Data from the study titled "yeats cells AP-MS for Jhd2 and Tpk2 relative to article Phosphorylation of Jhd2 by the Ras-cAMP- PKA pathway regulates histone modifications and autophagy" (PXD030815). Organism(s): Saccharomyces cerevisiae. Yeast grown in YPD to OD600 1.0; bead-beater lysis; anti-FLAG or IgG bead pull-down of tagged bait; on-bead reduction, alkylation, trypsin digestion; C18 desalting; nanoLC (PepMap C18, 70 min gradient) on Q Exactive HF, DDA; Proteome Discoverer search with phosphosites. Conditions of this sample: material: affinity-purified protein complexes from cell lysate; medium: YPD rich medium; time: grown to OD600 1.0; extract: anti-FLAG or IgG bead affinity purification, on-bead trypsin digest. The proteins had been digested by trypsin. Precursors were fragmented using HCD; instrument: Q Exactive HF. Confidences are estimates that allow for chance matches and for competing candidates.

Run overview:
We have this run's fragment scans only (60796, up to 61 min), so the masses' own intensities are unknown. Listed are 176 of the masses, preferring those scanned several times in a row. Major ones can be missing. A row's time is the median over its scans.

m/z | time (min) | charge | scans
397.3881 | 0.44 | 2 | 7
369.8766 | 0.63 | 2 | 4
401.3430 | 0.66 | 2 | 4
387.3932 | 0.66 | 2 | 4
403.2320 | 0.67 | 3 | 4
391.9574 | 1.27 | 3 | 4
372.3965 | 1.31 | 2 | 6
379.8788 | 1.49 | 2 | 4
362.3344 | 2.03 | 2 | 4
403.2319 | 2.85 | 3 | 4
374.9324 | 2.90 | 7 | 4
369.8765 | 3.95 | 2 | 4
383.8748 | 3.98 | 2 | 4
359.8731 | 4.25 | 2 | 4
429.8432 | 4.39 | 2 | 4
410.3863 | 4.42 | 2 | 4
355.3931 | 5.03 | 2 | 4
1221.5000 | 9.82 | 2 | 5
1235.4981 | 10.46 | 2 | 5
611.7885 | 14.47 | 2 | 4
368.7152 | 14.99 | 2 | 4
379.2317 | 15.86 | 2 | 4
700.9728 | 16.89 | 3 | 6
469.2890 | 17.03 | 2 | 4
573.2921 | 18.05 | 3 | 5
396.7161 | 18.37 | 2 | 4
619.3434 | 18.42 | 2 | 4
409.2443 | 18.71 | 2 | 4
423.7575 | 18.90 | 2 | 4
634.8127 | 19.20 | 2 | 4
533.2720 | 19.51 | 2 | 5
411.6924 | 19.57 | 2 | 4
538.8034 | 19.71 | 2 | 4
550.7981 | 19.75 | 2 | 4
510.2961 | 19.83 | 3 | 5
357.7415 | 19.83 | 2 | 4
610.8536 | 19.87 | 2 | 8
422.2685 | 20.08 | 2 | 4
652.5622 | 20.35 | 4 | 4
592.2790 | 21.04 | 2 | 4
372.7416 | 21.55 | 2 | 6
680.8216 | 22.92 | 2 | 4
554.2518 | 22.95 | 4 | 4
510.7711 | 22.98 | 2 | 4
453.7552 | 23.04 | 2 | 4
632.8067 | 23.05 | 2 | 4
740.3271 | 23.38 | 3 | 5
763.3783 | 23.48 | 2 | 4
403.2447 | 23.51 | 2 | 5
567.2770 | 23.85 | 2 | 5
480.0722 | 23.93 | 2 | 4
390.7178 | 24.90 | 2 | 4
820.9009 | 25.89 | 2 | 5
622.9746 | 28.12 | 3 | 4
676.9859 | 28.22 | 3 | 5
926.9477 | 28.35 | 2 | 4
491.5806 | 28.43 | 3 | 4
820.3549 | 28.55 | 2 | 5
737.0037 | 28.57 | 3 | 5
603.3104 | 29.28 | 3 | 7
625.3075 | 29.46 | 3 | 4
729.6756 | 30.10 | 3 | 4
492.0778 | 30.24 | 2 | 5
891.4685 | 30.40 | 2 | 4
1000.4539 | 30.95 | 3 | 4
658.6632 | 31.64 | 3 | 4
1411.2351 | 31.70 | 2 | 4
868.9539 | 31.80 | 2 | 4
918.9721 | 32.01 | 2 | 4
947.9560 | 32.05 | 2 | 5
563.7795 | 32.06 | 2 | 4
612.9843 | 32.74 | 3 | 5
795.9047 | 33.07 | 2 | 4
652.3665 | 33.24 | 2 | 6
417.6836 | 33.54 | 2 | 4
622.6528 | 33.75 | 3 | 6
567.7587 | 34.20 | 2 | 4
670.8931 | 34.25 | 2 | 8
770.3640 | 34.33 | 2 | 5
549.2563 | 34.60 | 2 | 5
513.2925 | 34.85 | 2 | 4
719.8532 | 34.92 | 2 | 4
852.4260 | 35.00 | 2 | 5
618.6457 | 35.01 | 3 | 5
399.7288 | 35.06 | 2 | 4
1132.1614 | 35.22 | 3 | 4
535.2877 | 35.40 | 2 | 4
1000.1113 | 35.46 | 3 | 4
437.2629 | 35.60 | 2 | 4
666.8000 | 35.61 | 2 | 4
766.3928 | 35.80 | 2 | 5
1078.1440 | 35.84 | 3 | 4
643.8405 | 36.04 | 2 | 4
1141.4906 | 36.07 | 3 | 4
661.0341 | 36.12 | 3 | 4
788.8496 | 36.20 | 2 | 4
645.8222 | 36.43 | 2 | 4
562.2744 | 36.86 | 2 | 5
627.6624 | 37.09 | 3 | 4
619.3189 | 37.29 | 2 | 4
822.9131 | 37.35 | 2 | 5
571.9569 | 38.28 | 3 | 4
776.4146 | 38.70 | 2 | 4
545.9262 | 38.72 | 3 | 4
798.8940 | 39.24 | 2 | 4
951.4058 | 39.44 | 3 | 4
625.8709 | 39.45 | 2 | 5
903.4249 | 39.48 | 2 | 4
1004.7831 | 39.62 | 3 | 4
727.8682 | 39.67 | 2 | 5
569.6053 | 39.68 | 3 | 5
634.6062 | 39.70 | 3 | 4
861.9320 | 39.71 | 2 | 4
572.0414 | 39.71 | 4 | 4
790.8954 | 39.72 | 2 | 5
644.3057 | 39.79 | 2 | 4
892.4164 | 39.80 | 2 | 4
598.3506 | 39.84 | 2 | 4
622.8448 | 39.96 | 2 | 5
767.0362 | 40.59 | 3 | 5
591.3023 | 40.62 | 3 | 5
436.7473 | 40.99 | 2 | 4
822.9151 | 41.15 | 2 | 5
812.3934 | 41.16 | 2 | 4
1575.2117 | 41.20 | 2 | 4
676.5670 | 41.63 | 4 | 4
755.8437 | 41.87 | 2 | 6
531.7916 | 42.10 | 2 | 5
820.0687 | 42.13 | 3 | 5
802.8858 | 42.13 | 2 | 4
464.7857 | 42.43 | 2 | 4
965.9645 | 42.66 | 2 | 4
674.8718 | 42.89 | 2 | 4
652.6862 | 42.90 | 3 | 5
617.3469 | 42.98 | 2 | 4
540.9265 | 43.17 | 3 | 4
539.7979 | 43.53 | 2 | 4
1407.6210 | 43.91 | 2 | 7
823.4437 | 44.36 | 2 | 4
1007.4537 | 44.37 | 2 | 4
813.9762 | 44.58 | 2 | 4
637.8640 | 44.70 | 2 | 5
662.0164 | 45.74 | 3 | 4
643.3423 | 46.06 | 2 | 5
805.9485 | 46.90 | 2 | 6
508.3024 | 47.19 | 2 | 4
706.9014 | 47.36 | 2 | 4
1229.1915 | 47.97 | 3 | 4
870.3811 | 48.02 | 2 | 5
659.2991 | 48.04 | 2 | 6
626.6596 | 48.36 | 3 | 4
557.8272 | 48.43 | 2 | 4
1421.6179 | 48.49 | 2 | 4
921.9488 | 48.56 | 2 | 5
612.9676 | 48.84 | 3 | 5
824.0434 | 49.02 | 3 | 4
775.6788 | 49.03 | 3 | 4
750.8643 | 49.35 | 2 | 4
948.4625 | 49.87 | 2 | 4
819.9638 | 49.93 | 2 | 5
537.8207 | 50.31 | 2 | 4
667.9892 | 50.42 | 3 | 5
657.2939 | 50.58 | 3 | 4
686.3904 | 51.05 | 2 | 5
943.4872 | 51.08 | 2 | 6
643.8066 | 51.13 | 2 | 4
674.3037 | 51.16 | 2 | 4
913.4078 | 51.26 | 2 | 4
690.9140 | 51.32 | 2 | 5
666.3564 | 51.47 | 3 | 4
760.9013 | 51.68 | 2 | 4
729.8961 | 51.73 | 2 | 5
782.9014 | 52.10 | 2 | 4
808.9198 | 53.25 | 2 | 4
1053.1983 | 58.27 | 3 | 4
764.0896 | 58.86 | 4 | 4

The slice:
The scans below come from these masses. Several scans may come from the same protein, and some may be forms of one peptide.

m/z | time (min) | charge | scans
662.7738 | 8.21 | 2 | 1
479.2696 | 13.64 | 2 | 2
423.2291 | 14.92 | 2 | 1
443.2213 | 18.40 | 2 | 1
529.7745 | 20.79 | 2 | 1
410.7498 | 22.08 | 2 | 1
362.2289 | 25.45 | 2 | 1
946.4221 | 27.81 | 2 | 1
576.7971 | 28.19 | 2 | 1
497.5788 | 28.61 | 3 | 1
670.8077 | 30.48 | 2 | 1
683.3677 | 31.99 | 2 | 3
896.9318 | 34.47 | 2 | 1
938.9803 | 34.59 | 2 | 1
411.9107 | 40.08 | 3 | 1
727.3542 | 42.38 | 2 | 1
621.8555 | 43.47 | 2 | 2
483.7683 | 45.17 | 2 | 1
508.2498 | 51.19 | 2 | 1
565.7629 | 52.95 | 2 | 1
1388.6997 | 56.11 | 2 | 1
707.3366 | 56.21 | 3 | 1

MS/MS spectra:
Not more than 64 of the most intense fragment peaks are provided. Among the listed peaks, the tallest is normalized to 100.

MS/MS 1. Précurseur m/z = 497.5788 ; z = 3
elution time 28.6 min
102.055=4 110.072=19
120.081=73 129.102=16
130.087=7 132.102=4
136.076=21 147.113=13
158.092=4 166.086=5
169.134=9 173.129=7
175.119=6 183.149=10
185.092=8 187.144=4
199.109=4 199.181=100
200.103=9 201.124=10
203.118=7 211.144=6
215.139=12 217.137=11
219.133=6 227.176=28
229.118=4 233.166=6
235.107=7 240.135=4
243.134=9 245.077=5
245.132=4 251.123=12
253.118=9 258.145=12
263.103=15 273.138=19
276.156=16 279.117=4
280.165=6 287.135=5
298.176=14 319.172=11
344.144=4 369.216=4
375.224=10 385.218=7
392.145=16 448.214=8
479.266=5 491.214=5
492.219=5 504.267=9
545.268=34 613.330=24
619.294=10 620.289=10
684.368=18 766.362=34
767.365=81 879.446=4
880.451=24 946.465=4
Interpretation: RIDIDAFDPESGR
Match probability: 0.99
Other contenders: none
What each peak is: 102.055: E immonium | 120.081: F immonium | 158.092: y1-NH3 | 175.119: y1 | 273.138: y5 2+ | 319.172: y3 | 344.144: int. DID | 385.218: b3 | 448.214: y4 | 545.268: y5 | 613.330: b5 | 684.368: b6 | 946.465: b8

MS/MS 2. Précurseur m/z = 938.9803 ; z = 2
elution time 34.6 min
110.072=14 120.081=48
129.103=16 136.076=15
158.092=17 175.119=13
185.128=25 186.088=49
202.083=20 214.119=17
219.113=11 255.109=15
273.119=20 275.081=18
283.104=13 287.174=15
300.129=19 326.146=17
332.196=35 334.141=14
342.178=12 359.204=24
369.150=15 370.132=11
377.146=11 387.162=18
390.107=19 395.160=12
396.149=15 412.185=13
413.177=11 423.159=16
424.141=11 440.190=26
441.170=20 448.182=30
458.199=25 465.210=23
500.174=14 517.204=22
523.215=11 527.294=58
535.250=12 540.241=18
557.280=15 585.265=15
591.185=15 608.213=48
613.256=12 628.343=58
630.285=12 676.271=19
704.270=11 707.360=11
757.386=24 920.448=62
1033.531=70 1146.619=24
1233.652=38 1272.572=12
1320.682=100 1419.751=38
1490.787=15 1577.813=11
Interpretation: NANSAVSSIIYETPAPSR
Match probability: 0.90
Other contenders: none
What each peak is: 136.076: Y immonium | 158.092: a2 | 175.119: y1 | 186.088: b2 | 202.083: int. NS | 255.109: int. ANS-H2O | 273.119: int. ANS | 283.104: b3-NH3 | 300.129: b3 | 342.178: y3-NH3 | 359.204: y3 | 369.150: b4-H2O | 370.132: b4-NH3 | 387.162: b4 | 440.190: b5-H2O | 441.170: b5-NH3 | 458.199: b5 | 527.294: y5 | 540.241: b6-NH3 | 628.343: y6 | 757.386: y7 | 920.448: y8 | 1033.531: y9 | 1146.619: y10 | 1233.652: y11 | 1320.682: y12 | 1419.751: y13 | 1490.787: y14 | 1577.813: y15

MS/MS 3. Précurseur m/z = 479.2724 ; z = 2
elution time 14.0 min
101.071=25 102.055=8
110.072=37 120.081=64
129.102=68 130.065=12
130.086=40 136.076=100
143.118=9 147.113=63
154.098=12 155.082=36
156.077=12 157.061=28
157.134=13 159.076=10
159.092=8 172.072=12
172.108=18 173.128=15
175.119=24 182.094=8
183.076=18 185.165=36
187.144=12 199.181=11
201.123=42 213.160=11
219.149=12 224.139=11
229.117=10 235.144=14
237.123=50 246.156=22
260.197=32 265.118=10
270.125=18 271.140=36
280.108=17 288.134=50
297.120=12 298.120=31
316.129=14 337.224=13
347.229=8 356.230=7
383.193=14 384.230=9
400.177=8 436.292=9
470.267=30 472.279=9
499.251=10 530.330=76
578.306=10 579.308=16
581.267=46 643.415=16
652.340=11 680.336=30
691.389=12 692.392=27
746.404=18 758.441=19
Interpretation: QADIGNVIK
Match probability: 0.99
Other contenders: none
What each peak is: 101.071: a1 | 129.102: y1-H2O | 130.086: y1-NH3 | 147.113: y1 | 172.108: a2 | 182.094: b2-H2O | 183.076: b2-NH3 | 260.197: y2 | 271.140: int. GNV | 297.120: b3-H2O | 470.267: precursor-H2O 2+ | 530.330: y5 | 581.267: b6-H2O | 643.415: y6 | 680.336: b7-H2O | 758.441: y7

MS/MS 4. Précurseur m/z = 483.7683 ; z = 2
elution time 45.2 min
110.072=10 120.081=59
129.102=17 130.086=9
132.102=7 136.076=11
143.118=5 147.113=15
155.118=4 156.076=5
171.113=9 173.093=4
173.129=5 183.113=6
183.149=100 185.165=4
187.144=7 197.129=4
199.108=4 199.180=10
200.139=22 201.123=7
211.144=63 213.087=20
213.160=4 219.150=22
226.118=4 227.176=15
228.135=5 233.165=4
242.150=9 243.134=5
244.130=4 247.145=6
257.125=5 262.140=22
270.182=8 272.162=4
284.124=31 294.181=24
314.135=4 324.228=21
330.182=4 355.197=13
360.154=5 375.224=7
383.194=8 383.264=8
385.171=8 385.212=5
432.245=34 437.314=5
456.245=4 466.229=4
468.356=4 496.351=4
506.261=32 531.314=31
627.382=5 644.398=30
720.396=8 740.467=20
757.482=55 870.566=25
Interpretation: VFTIPDFK
Match probability: 0.95
Other contenders: none
What each peak is: 120.081: F immonium | 129.102: y1-H2O | 130.086: y1-NH3 | 147.113: y1 | 219.150: a2 | 247.145: b2 | 294.181: y2 | 330.182: b3-H2O | 506.261: y4 | 720.396: y6

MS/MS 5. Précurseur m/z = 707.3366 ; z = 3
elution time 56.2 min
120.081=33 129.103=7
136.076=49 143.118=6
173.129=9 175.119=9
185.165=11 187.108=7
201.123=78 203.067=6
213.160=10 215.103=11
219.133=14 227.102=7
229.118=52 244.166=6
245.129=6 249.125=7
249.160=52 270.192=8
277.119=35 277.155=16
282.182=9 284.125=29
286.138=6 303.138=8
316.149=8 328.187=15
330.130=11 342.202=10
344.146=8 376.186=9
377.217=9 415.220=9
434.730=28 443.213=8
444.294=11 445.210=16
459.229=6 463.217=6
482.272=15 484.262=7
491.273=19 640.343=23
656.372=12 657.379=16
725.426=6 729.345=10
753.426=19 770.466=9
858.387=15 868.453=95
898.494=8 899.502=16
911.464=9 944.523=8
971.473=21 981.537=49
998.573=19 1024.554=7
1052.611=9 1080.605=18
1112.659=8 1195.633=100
Interpretation: YIVDDLDDSILENMTHAR
Match probability: 0.90
Other contenders: none
What each peak is: 136.076: Y immonium | 175.119: y1 | 249.160: a2 | 277.155: b2 | 484.262: y4 | 729.345: y6 | 858.387: y7 | 971.473: y8

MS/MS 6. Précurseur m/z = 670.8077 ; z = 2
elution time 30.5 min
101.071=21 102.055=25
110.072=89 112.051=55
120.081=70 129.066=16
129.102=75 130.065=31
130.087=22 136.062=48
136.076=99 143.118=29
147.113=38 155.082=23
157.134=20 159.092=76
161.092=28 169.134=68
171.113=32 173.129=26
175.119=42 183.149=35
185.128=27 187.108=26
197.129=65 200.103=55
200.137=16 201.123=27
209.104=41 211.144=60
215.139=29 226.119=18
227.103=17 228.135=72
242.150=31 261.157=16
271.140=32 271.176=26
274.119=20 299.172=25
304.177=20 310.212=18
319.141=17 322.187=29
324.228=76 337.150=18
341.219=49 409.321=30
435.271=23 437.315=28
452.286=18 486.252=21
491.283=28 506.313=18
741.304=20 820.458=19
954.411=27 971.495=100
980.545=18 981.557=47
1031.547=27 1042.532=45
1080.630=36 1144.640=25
Interpretation: WSINVDDYSNK
Match probability: 0.75
Other contenders: none
What each peak is: 129.102: y1-H2O | 130.087: y1-NH3 | 136.076: Y immonium | 147.113: y1 | 159.092: W immonium | 261.157: y2 | 274.119: b2 | 741.304: y6 | 954.411: y8

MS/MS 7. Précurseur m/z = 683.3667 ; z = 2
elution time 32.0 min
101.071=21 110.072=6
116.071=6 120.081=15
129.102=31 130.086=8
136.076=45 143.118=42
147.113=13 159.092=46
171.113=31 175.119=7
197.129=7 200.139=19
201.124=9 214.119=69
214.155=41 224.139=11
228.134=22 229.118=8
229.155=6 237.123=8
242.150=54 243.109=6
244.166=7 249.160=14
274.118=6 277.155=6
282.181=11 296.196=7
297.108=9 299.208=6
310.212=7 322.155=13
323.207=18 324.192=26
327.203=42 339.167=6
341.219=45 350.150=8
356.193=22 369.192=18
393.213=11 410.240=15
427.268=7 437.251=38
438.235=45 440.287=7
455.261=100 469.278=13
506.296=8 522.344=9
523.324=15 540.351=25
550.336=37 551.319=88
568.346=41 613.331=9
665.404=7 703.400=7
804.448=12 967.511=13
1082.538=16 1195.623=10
Interpretation: AVLDYTNSEIIK
Match probability: 0.90
Other contenders: none
What each peak is: 129.102: y1-H2O | 130.086: y1-NH3 | 136.076: Y immonium | 143.118: a2 | 147.113: y1 | 171.113: b2 | 703.400: y6 | 804.448: y7 | 967.511: y8 | 1082.538: y9 | 1195.623: y10

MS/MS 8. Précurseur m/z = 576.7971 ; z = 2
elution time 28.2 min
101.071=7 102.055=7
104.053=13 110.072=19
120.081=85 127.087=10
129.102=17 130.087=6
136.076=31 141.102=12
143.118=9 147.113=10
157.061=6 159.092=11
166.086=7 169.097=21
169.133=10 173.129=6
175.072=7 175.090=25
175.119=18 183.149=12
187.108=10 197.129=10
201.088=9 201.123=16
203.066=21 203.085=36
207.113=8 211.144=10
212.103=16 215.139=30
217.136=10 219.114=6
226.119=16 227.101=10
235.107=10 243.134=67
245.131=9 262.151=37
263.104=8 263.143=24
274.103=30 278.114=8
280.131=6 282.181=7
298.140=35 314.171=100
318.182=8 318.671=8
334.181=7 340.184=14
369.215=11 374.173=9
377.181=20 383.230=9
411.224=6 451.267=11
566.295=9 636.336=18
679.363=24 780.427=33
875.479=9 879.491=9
Interpretation: SDAVTLDIYR
Match probability: 0.80
Other contenders: none
What each peak is: 136.076: Y immonium | 175.072: a2 | 175.119: y1 | 203.066: b2 | 274.103: b3 | 451.267: y3 | 566.295: y4 | 780.427: y6 | 879.491: y7

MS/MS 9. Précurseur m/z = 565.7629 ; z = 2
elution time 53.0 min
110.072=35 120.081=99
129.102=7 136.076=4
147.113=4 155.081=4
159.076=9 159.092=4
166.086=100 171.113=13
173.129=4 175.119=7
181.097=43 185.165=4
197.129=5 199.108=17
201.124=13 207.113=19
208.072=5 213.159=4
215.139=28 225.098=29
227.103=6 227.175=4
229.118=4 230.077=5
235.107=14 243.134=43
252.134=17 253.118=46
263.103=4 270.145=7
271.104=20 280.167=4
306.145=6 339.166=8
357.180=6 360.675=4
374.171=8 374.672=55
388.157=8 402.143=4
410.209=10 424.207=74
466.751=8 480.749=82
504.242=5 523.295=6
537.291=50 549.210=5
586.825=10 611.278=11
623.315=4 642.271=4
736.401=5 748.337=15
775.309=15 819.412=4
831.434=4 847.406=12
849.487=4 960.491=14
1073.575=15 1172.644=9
Interpretation: LEIPEFMHD
Match probability: 0.70
Other contenders: none
What each peak is: 110.072: H immonium | 120.081: F immonium | 215.139: a2 | 243.134: b2 | 271.104: y2 | 374.171: int. PEF | 388.157: y6 2+ | 402.143: y3 | 549.210: y4 | 642.271: int. PEFMH | 775.309: y6

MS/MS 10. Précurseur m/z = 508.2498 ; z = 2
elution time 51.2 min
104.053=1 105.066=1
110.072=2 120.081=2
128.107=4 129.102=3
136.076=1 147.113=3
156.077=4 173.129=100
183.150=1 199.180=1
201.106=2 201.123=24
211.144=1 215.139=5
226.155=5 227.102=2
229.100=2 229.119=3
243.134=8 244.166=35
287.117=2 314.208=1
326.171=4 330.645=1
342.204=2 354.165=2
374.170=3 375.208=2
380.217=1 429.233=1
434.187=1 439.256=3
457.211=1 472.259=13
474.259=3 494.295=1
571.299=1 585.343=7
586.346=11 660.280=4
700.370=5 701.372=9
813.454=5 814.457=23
Interpretation: LEIPEFMH
Match probability: 0.70
Other contenders: none
What each peak is: 104.053: M immonium | 110.072: H immonium | 120.081: F immonium | 156.077: y1 | 215.139: a2 | 243.134: b2 | 287.117: y2 | 330.645: y5 2+ | 434.187: y3 | 660.280: y5

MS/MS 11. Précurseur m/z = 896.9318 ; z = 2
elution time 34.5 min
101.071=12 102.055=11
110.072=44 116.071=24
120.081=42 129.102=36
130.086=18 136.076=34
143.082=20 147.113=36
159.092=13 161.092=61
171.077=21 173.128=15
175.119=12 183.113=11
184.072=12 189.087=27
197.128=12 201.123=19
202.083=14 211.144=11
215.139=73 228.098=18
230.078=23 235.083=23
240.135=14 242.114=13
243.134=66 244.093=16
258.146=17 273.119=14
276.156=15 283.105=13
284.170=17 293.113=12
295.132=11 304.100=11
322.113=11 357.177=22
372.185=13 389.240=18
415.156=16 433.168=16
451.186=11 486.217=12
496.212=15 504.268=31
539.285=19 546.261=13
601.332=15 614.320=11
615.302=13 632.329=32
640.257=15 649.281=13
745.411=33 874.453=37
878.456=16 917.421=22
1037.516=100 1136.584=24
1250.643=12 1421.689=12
Interpretation: LEEGNNVYEIQDLEK
Match probability: 0.99
Other contenders: none
What each peak is: 101.071: Q immonium | 102.055: E immonium | 129.102: y1-H2O | 130.086: y1-NH3 | 136.076: Y immonium | 147.113: y1 | 215.139: a2 | 243.134: b2 | 244.093: int. QD | 258.146: y2-H2O | 276.156: y2 | 293.113: int. YE | 357.177: int. IQD | 389.240: y3 | 415.156: int. EGNN | 486.217: int. EIQD | 504.268: y4 | 614.320: y5-H2O | 615.302: y5-NH3 | 632.329: y5 | 640.257: b6-NH3 | 745.411: y6 | 874.453: y7 | 1037.516: y8 | 1136.584: y9 | 1421.689: y12

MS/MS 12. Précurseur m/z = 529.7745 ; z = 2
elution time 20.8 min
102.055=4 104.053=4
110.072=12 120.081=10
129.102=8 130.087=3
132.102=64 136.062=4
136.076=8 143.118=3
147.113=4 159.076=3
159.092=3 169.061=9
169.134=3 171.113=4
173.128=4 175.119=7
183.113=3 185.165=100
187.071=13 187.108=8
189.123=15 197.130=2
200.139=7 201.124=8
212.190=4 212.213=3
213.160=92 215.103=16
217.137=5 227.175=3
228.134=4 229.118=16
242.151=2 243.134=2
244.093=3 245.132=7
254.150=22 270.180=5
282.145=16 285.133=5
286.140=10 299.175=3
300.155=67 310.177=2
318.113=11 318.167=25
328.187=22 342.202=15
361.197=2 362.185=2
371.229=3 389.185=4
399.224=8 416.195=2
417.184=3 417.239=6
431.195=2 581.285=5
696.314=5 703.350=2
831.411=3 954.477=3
Interpretation: NLQNDIWR
Match probability: 0.60
Other contenders: none
What each peak is: 159.092: W immonium | 175.119: y1 | 200.139: a2 | 228.134: b2 | 361.197: y2 | 703.350: y5 | 831.411: y6

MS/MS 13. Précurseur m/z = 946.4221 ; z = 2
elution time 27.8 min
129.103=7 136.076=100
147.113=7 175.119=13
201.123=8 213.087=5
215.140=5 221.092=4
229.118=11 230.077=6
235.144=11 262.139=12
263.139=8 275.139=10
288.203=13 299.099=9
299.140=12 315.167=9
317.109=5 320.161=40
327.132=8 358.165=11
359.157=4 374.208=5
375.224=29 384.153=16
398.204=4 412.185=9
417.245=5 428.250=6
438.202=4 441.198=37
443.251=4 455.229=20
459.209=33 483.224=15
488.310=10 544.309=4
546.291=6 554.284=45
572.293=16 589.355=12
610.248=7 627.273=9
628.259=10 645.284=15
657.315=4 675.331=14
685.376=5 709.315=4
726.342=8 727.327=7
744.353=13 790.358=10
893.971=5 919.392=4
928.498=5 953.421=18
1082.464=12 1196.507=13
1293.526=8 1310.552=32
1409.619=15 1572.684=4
Interpretation: VGYYVNNEYDEEELR
Match probability: 0.99
Other contenders: none
What each peak is: 129.103: a2 | 136.076: Y immonium | 175.119: y1 | 221.092: int. GY | 235.144: int. YV-CO | 263.139: int. YV | 288.203: y2 | 299.140: int. YY-CO | 320.161: b3 | 327.132: int. YY | 384.153: int. GYY | 417.245: y3 | 455.229: a4 | 483.224: b4 | 546.291: y4 | 657.315: y5-H2O | 675.331: y5 | 790.358: y6 | 953.421: y7 | 1082.464: y8 | 1196.507: y9 | 1293.526: y10-NH3 | 1310.552: y10 | 1409.619: y11 | 1572.684: y12

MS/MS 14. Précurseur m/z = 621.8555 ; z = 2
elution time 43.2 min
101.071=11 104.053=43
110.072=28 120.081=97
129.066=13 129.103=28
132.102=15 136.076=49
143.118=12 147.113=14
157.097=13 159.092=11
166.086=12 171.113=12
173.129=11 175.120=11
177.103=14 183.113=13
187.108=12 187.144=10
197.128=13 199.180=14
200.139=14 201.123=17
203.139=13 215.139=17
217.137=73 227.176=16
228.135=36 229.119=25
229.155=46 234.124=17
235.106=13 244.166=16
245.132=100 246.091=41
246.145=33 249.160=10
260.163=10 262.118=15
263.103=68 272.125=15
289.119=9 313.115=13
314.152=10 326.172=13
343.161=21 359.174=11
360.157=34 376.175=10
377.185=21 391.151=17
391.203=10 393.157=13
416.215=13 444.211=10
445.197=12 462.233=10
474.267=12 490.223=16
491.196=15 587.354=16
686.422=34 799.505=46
Interpretation: N[+0.9840]GTGIIVITPTR
Match probability: 0.80
Other contenders: none
What each peak is: 175.120: y1 | 313.115: b4-H2O | 416.215: a5 | 444.211: b5 | 474.267: y4 | 587.354: y5 | 686.422: y6 | 799.505: y7

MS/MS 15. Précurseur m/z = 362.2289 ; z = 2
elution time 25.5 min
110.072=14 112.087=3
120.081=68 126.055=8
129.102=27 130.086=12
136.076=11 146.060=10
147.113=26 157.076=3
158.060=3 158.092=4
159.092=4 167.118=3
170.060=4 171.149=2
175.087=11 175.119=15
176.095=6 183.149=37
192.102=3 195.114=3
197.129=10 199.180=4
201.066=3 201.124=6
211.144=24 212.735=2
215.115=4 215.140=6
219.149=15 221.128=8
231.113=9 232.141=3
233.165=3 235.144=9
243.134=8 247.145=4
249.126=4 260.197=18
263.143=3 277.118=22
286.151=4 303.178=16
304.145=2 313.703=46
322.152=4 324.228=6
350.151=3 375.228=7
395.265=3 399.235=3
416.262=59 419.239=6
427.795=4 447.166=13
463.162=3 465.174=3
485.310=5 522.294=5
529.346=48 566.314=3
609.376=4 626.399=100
Interpretation: PPLLAGR
Match probability: 0.99
Other contenders: none
What each peak is: 112.087: R-NH3 immonium | 158.092: y1-NH3 | 167.118: a2 | 175.119: y1 | 195.114: b2 | 215.115: y2-NH3 | 232.141: y2 | 286.151: y3-NH3 | 303.178: y3 | 313.703: y6 2+ | 324.228: int. PLL | 395.265: int. PLLA | 399.235: y4-NH3 | 416.262: y4 | 529.346: y5 | 609.376: y6-NH3 | 626.399: y6

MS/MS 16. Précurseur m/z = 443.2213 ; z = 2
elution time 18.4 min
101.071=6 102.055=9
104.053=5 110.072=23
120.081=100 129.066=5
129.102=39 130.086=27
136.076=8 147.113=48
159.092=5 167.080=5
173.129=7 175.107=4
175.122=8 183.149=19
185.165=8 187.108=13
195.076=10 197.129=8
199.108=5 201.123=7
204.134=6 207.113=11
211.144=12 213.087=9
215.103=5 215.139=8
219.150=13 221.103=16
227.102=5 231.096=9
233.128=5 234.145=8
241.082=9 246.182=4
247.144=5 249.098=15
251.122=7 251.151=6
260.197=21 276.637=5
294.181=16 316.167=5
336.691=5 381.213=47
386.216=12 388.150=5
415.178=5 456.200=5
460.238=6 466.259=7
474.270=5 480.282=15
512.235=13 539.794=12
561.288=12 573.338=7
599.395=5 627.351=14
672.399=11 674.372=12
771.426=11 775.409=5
Interpretation: EEFVSFK
Match probability: 0.99
Other contenders: none
What each peak is: 102.055: a1 | 120.081: F immonium | 129.102: y1-H2O | 130.086: y1-NH3 | 147.113: y1 | 231.096: a2 | 241.082: b2-H2O | 294.181: y2 | 381.213: y3 | 388.150: b3-H2O | 480.282: y4 | 627.351: y5

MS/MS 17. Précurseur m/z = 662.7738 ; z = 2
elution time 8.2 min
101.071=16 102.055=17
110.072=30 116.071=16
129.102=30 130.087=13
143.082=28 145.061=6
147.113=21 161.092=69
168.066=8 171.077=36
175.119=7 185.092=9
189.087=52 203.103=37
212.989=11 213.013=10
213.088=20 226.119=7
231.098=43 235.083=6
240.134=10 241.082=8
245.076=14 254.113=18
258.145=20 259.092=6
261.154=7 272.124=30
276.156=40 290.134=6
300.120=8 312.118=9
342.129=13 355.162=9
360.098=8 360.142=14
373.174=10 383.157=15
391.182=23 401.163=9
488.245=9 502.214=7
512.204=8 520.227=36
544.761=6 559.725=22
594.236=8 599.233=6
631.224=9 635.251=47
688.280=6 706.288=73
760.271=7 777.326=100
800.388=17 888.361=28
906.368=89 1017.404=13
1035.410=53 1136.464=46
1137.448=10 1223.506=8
Interpretation: TSTEEAADEDEK
Match probability: 0.99
Other contenders: none
What each peak is: 102.055: E immonium | 129.102: y1-H2O | 130.087: y1-NH3 | 143.082: int. AA | 147.113: y1 | 161.092: a2 | 171.077: b2-H2O | 189.087: b2 | 203.103: int. TE-CO | 213.088: int. TE-H2O | 231.098: int. TE | 241.082: int. EE-H2O | 245.076: int. DE | 258.145: y2-H2O | 259.092: int. EE | 272.124: b3-H2O | 276.156: y2 | 290.134: b3 | 342.129: int. TEE-H2O | 360.142: int. TEE | 373.174: y3-H2O | 391.182: y3 | 401.163: b4-H2O | 502.214: y4-H2O | 520.227: y4 | 559.725: y10-H2O 2+ | 635.251: y5 | 688.280: y6-H2O | 706.288: y6 | 777.326: y7 | 888.361: y8-H2O | 906.368: y8 | 1017.404: y9-H2O | 1035.410: y9 | 1136.464: y10

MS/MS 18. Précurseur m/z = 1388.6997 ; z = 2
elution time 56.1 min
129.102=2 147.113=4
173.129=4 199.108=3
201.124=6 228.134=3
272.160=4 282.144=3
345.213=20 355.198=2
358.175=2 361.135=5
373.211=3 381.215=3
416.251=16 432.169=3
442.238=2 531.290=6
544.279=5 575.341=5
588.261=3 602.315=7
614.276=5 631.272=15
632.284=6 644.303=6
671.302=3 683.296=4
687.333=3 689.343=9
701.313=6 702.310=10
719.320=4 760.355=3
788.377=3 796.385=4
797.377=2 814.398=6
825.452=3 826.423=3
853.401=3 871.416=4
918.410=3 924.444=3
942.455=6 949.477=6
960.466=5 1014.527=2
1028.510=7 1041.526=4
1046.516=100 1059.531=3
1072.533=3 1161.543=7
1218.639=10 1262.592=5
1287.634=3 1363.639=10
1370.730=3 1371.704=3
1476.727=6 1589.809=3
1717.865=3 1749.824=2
Interpretation: SLATSGDSLGAVQLLTTDPPYSADAPTK
Match probability: 0.99
Other contenders: none
What each peak is: 129.102: y1-H2O | 147.113: y1 | 173.129: a2 | 199.108: int. PT | 201.124: b2 | 228.134: int. VQ | 272.160: b3 | 345.213: y3 | 355.198: b4-H2O | 358.175: int. PPY | 361.135: int. TSGD | 373.211: b4 | 416.251: y4 | 602.315: y6 | 614.276: b7-H2O | 631.272: int. PPYSAD | 632.284: b7 | 689.343: y7 | 701.313: b8-H2O | 719.320: b8 | 814.398: b9-H2O | 871.416: b10-H2O | 942.455: b11-H2O | 960.466: b11 | 1028.510: y10-H2O | 1041.526: b12-H2O | 1046.516: y10 | 1059.531: b12 | 1161.543: y11 | 1262.592: y12 | 1363.639: y13 | 1476.727: y14 | 1589.809: y15 | 1717.865: y16

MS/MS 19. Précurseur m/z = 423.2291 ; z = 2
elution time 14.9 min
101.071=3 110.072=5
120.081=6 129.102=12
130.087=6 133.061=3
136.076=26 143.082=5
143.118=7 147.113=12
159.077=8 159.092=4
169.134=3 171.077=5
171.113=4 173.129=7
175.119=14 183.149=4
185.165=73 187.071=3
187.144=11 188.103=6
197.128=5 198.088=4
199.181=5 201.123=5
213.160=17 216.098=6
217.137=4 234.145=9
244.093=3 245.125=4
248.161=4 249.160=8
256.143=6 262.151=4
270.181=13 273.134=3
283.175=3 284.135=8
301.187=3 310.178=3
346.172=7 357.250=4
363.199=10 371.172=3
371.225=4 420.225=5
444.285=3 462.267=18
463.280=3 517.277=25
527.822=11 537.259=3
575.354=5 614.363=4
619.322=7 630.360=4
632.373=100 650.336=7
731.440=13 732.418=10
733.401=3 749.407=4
Interpretation: NTLPWSK
Match probability: 0.90
Other contenders: none
What each peak is: 129.102: y1-H2O | 130.087: y1-NH3 | 147.113: y1 | 159.092: W immonium | 188.103: a2 | 198.088: b2-H2O | 216.098: b2 | 234.145: y2 | 301.187: a3 | 420.225: y3 | 517.277: y4 | 630.360: y5

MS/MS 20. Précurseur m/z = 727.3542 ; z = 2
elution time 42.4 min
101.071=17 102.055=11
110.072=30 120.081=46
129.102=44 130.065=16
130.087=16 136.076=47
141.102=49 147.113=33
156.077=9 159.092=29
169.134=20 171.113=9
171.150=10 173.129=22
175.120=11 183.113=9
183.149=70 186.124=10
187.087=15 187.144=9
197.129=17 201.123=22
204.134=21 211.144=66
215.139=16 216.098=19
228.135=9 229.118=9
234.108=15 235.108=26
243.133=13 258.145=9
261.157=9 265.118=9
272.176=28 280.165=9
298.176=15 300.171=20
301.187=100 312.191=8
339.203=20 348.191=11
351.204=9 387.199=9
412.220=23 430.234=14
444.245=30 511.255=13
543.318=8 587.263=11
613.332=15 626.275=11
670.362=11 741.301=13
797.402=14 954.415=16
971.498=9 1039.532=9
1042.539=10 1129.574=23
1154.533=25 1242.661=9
Interpretation: LWSINVDDYSNK
Match probability: 0.99
Other contenders: none
What each peak is: 129.102: y1-H2O | 130.087: y1-NH3 | 136.076: Y immonium | 147.113: y1 | 159.092: W immonium | 261.157: y2 | 272.176: a2 | 300.171: b2 | 348.191: y3 | 387.199: b3 | 511.255: y4 | 626.275: y5 | 741.301: y6 | 954.415: y8 | 1154.533: y10
Further peaks fit a co-eluting peptide: LPLSAEADIIEPGK, 2+, precursor 726.90. Ions: 204.134: y2 | 211.144: b2 | 301.187: y3 | 797.402: b8 | 971.498: y9 | 1042.539: y10 | 1129.574: y11 | 1242.661: y12

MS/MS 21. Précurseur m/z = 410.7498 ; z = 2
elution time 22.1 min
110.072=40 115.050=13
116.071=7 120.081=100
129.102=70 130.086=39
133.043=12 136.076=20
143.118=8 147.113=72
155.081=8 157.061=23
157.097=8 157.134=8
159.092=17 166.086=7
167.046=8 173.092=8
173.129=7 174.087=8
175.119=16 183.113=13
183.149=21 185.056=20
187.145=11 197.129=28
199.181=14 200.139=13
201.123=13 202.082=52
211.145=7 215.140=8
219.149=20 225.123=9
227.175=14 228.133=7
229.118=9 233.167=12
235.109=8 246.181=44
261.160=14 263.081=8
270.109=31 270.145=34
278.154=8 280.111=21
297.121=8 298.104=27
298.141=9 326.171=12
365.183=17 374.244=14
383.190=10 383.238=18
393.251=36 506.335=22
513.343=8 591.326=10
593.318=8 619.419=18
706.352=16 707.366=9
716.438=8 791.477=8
Interpretation: SNLLFVK
Match probability: 0.99
Other contenders: none
What each peak is: 120.081: F immonium | 129.102: y1-H2O | 130.086: y1-NH3 | 147.113: y1 | 174.087: a2 | 185.056: b2-NH3 | 202.082: b2 | 246.181: y2 | 298.141: b3-NH3 | 374.244: int. LLF | 393.251: y3 | 506.335: y4 | 619.419: y5 | 716.438: y6-NH3

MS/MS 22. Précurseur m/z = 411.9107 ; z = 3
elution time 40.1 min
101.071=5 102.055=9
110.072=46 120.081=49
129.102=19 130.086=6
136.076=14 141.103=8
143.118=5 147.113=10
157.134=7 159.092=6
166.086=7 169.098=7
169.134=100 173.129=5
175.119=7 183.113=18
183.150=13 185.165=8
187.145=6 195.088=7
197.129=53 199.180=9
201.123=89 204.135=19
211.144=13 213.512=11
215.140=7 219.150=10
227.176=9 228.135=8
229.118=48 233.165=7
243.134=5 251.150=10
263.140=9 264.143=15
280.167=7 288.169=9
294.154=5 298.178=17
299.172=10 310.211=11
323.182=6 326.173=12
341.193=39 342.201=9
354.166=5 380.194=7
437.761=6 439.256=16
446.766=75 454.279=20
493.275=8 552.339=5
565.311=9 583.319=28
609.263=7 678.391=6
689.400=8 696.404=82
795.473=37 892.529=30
Interpretation: IDLPVLELHGK
Match probability: 0.99
Other contenders: none
What each peak is: 102.055: E immonium | 110.072: H immonium | 129.102: y1-H2O | 130.086: y1-NH3 | 147.113: y1 | 169.134: int. PV-CO | 183.150: int. LP-CO | 195.088: int. HG | 197.129: int. PV | 201.123: a2 | 204.135: y2 | 211.144: int. LP | 215.140: int. LE-CO | 229.118: b2 | 243.134: int. LE | 251.150: int. LH | 298.178: y8 3+ | 310.211: int. LPV | 323.182: y3-H2O | 326.173: int. DLP | 341.193: y3 | 342.201: b3 | 380.194: int. ELH | 437.761: y8-H2O 2+ | 439.256: b4 | 446.766: y8 2+ | 454.279: y4 | 493.275: int. LELH | 552.339: int. PVLEL | 565.311: y5-H2O | 583.319: y5 | 678.391: y6-H2O | 689.400: int. PVLELH | 696.404: y6 | 795.473: y7 | 892.529: y8

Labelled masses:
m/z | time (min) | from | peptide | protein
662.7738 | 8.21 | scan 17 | TSTEEAADEDEK | ILV6
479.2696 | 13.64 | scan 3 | QADIGNVIK | ARC15
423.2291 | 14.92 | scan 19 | NTLPWSK | HCH1
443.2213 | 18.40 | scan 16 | EEFVSFK | SOF1
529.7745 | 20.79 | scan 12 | NLQNDIWR (uncertain) | STE23, if the peptide is right
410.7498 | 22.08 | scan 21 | SNLLFVK | UBP15
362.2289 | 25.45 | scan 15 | PPLLAGR | HAS1
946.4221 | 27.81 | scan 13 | VGYYVNNEYDEEELR | ASF1
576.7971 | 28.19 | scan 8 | SDAVTLDIYR (uncertain) | NOP58, if the peptide is right
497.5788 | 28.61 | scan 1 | RIDIDAFDPESGR | ARC15
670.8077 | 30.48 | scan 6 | WSINVDDYSNK (uncertain) | SOF1, if the peptide is right
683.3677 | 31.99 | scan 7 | AVLDYTNSEIIK | ILV6
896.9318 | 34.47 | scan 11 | LEEGNNVYEIQDLEK | FCY2
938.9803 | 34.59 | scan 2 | NANSAVSSIIYETPAPSR | ILV6
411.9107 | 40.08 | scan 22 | IDLPVLELHGK | HAS1
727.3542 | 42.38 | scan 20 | LWSINVDDYSNK | SOF1
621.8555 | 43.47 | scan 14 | N[+0.9840]GTGIIVITPTR (uncertain) | HAS1, if the peptide is right
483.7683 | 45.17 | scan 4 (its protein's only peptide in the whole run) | VFTIPDFK | SRO7 (rests on one peptide)
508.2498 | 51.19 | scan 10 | LEIPEFMH (uncertain) | HCH1, if the peptide is right
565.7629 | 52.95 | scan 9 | LEIPEFMHD (uncertain) | HCH1, if the peptide is right
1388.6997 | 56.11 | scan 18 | SLATSGDSLGAVQLLTTDPPYSADAPTK | ARC15
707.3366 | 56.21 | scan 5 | YIVDDLDDSILENMTHAR | CKB2

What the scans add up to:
- Scans 1, 3 and 18: 3 peptides of Actin-related protein 2/3 complex subunit 5 (ARC15, P40518). These scans cover residues 7-19, 47-74 and 90-98 of its 154 residues.
- Scans 2, 7 and 17: 3 peptides of Acetolactate synthase small subunit, mitochondrial (ILV6, P25605). These scans cover residues 55-72, 147-158 and 285-296 of its 309 residues.
- Scans 15 and 22: 2 peptides of ATP-dependent RNA helicase HAS1 (HAS1, Q03532). These scans cover residues 74-80 and 312-322 of its 505 residues. Scan 14 may belong here too.
- Scans 16 and 20: 2 peptides of Protein SOF1 (SOF1, P33750). These scans cover residues 101-107 and 147-158 of its 489 residues. Scan 6 may belong here too.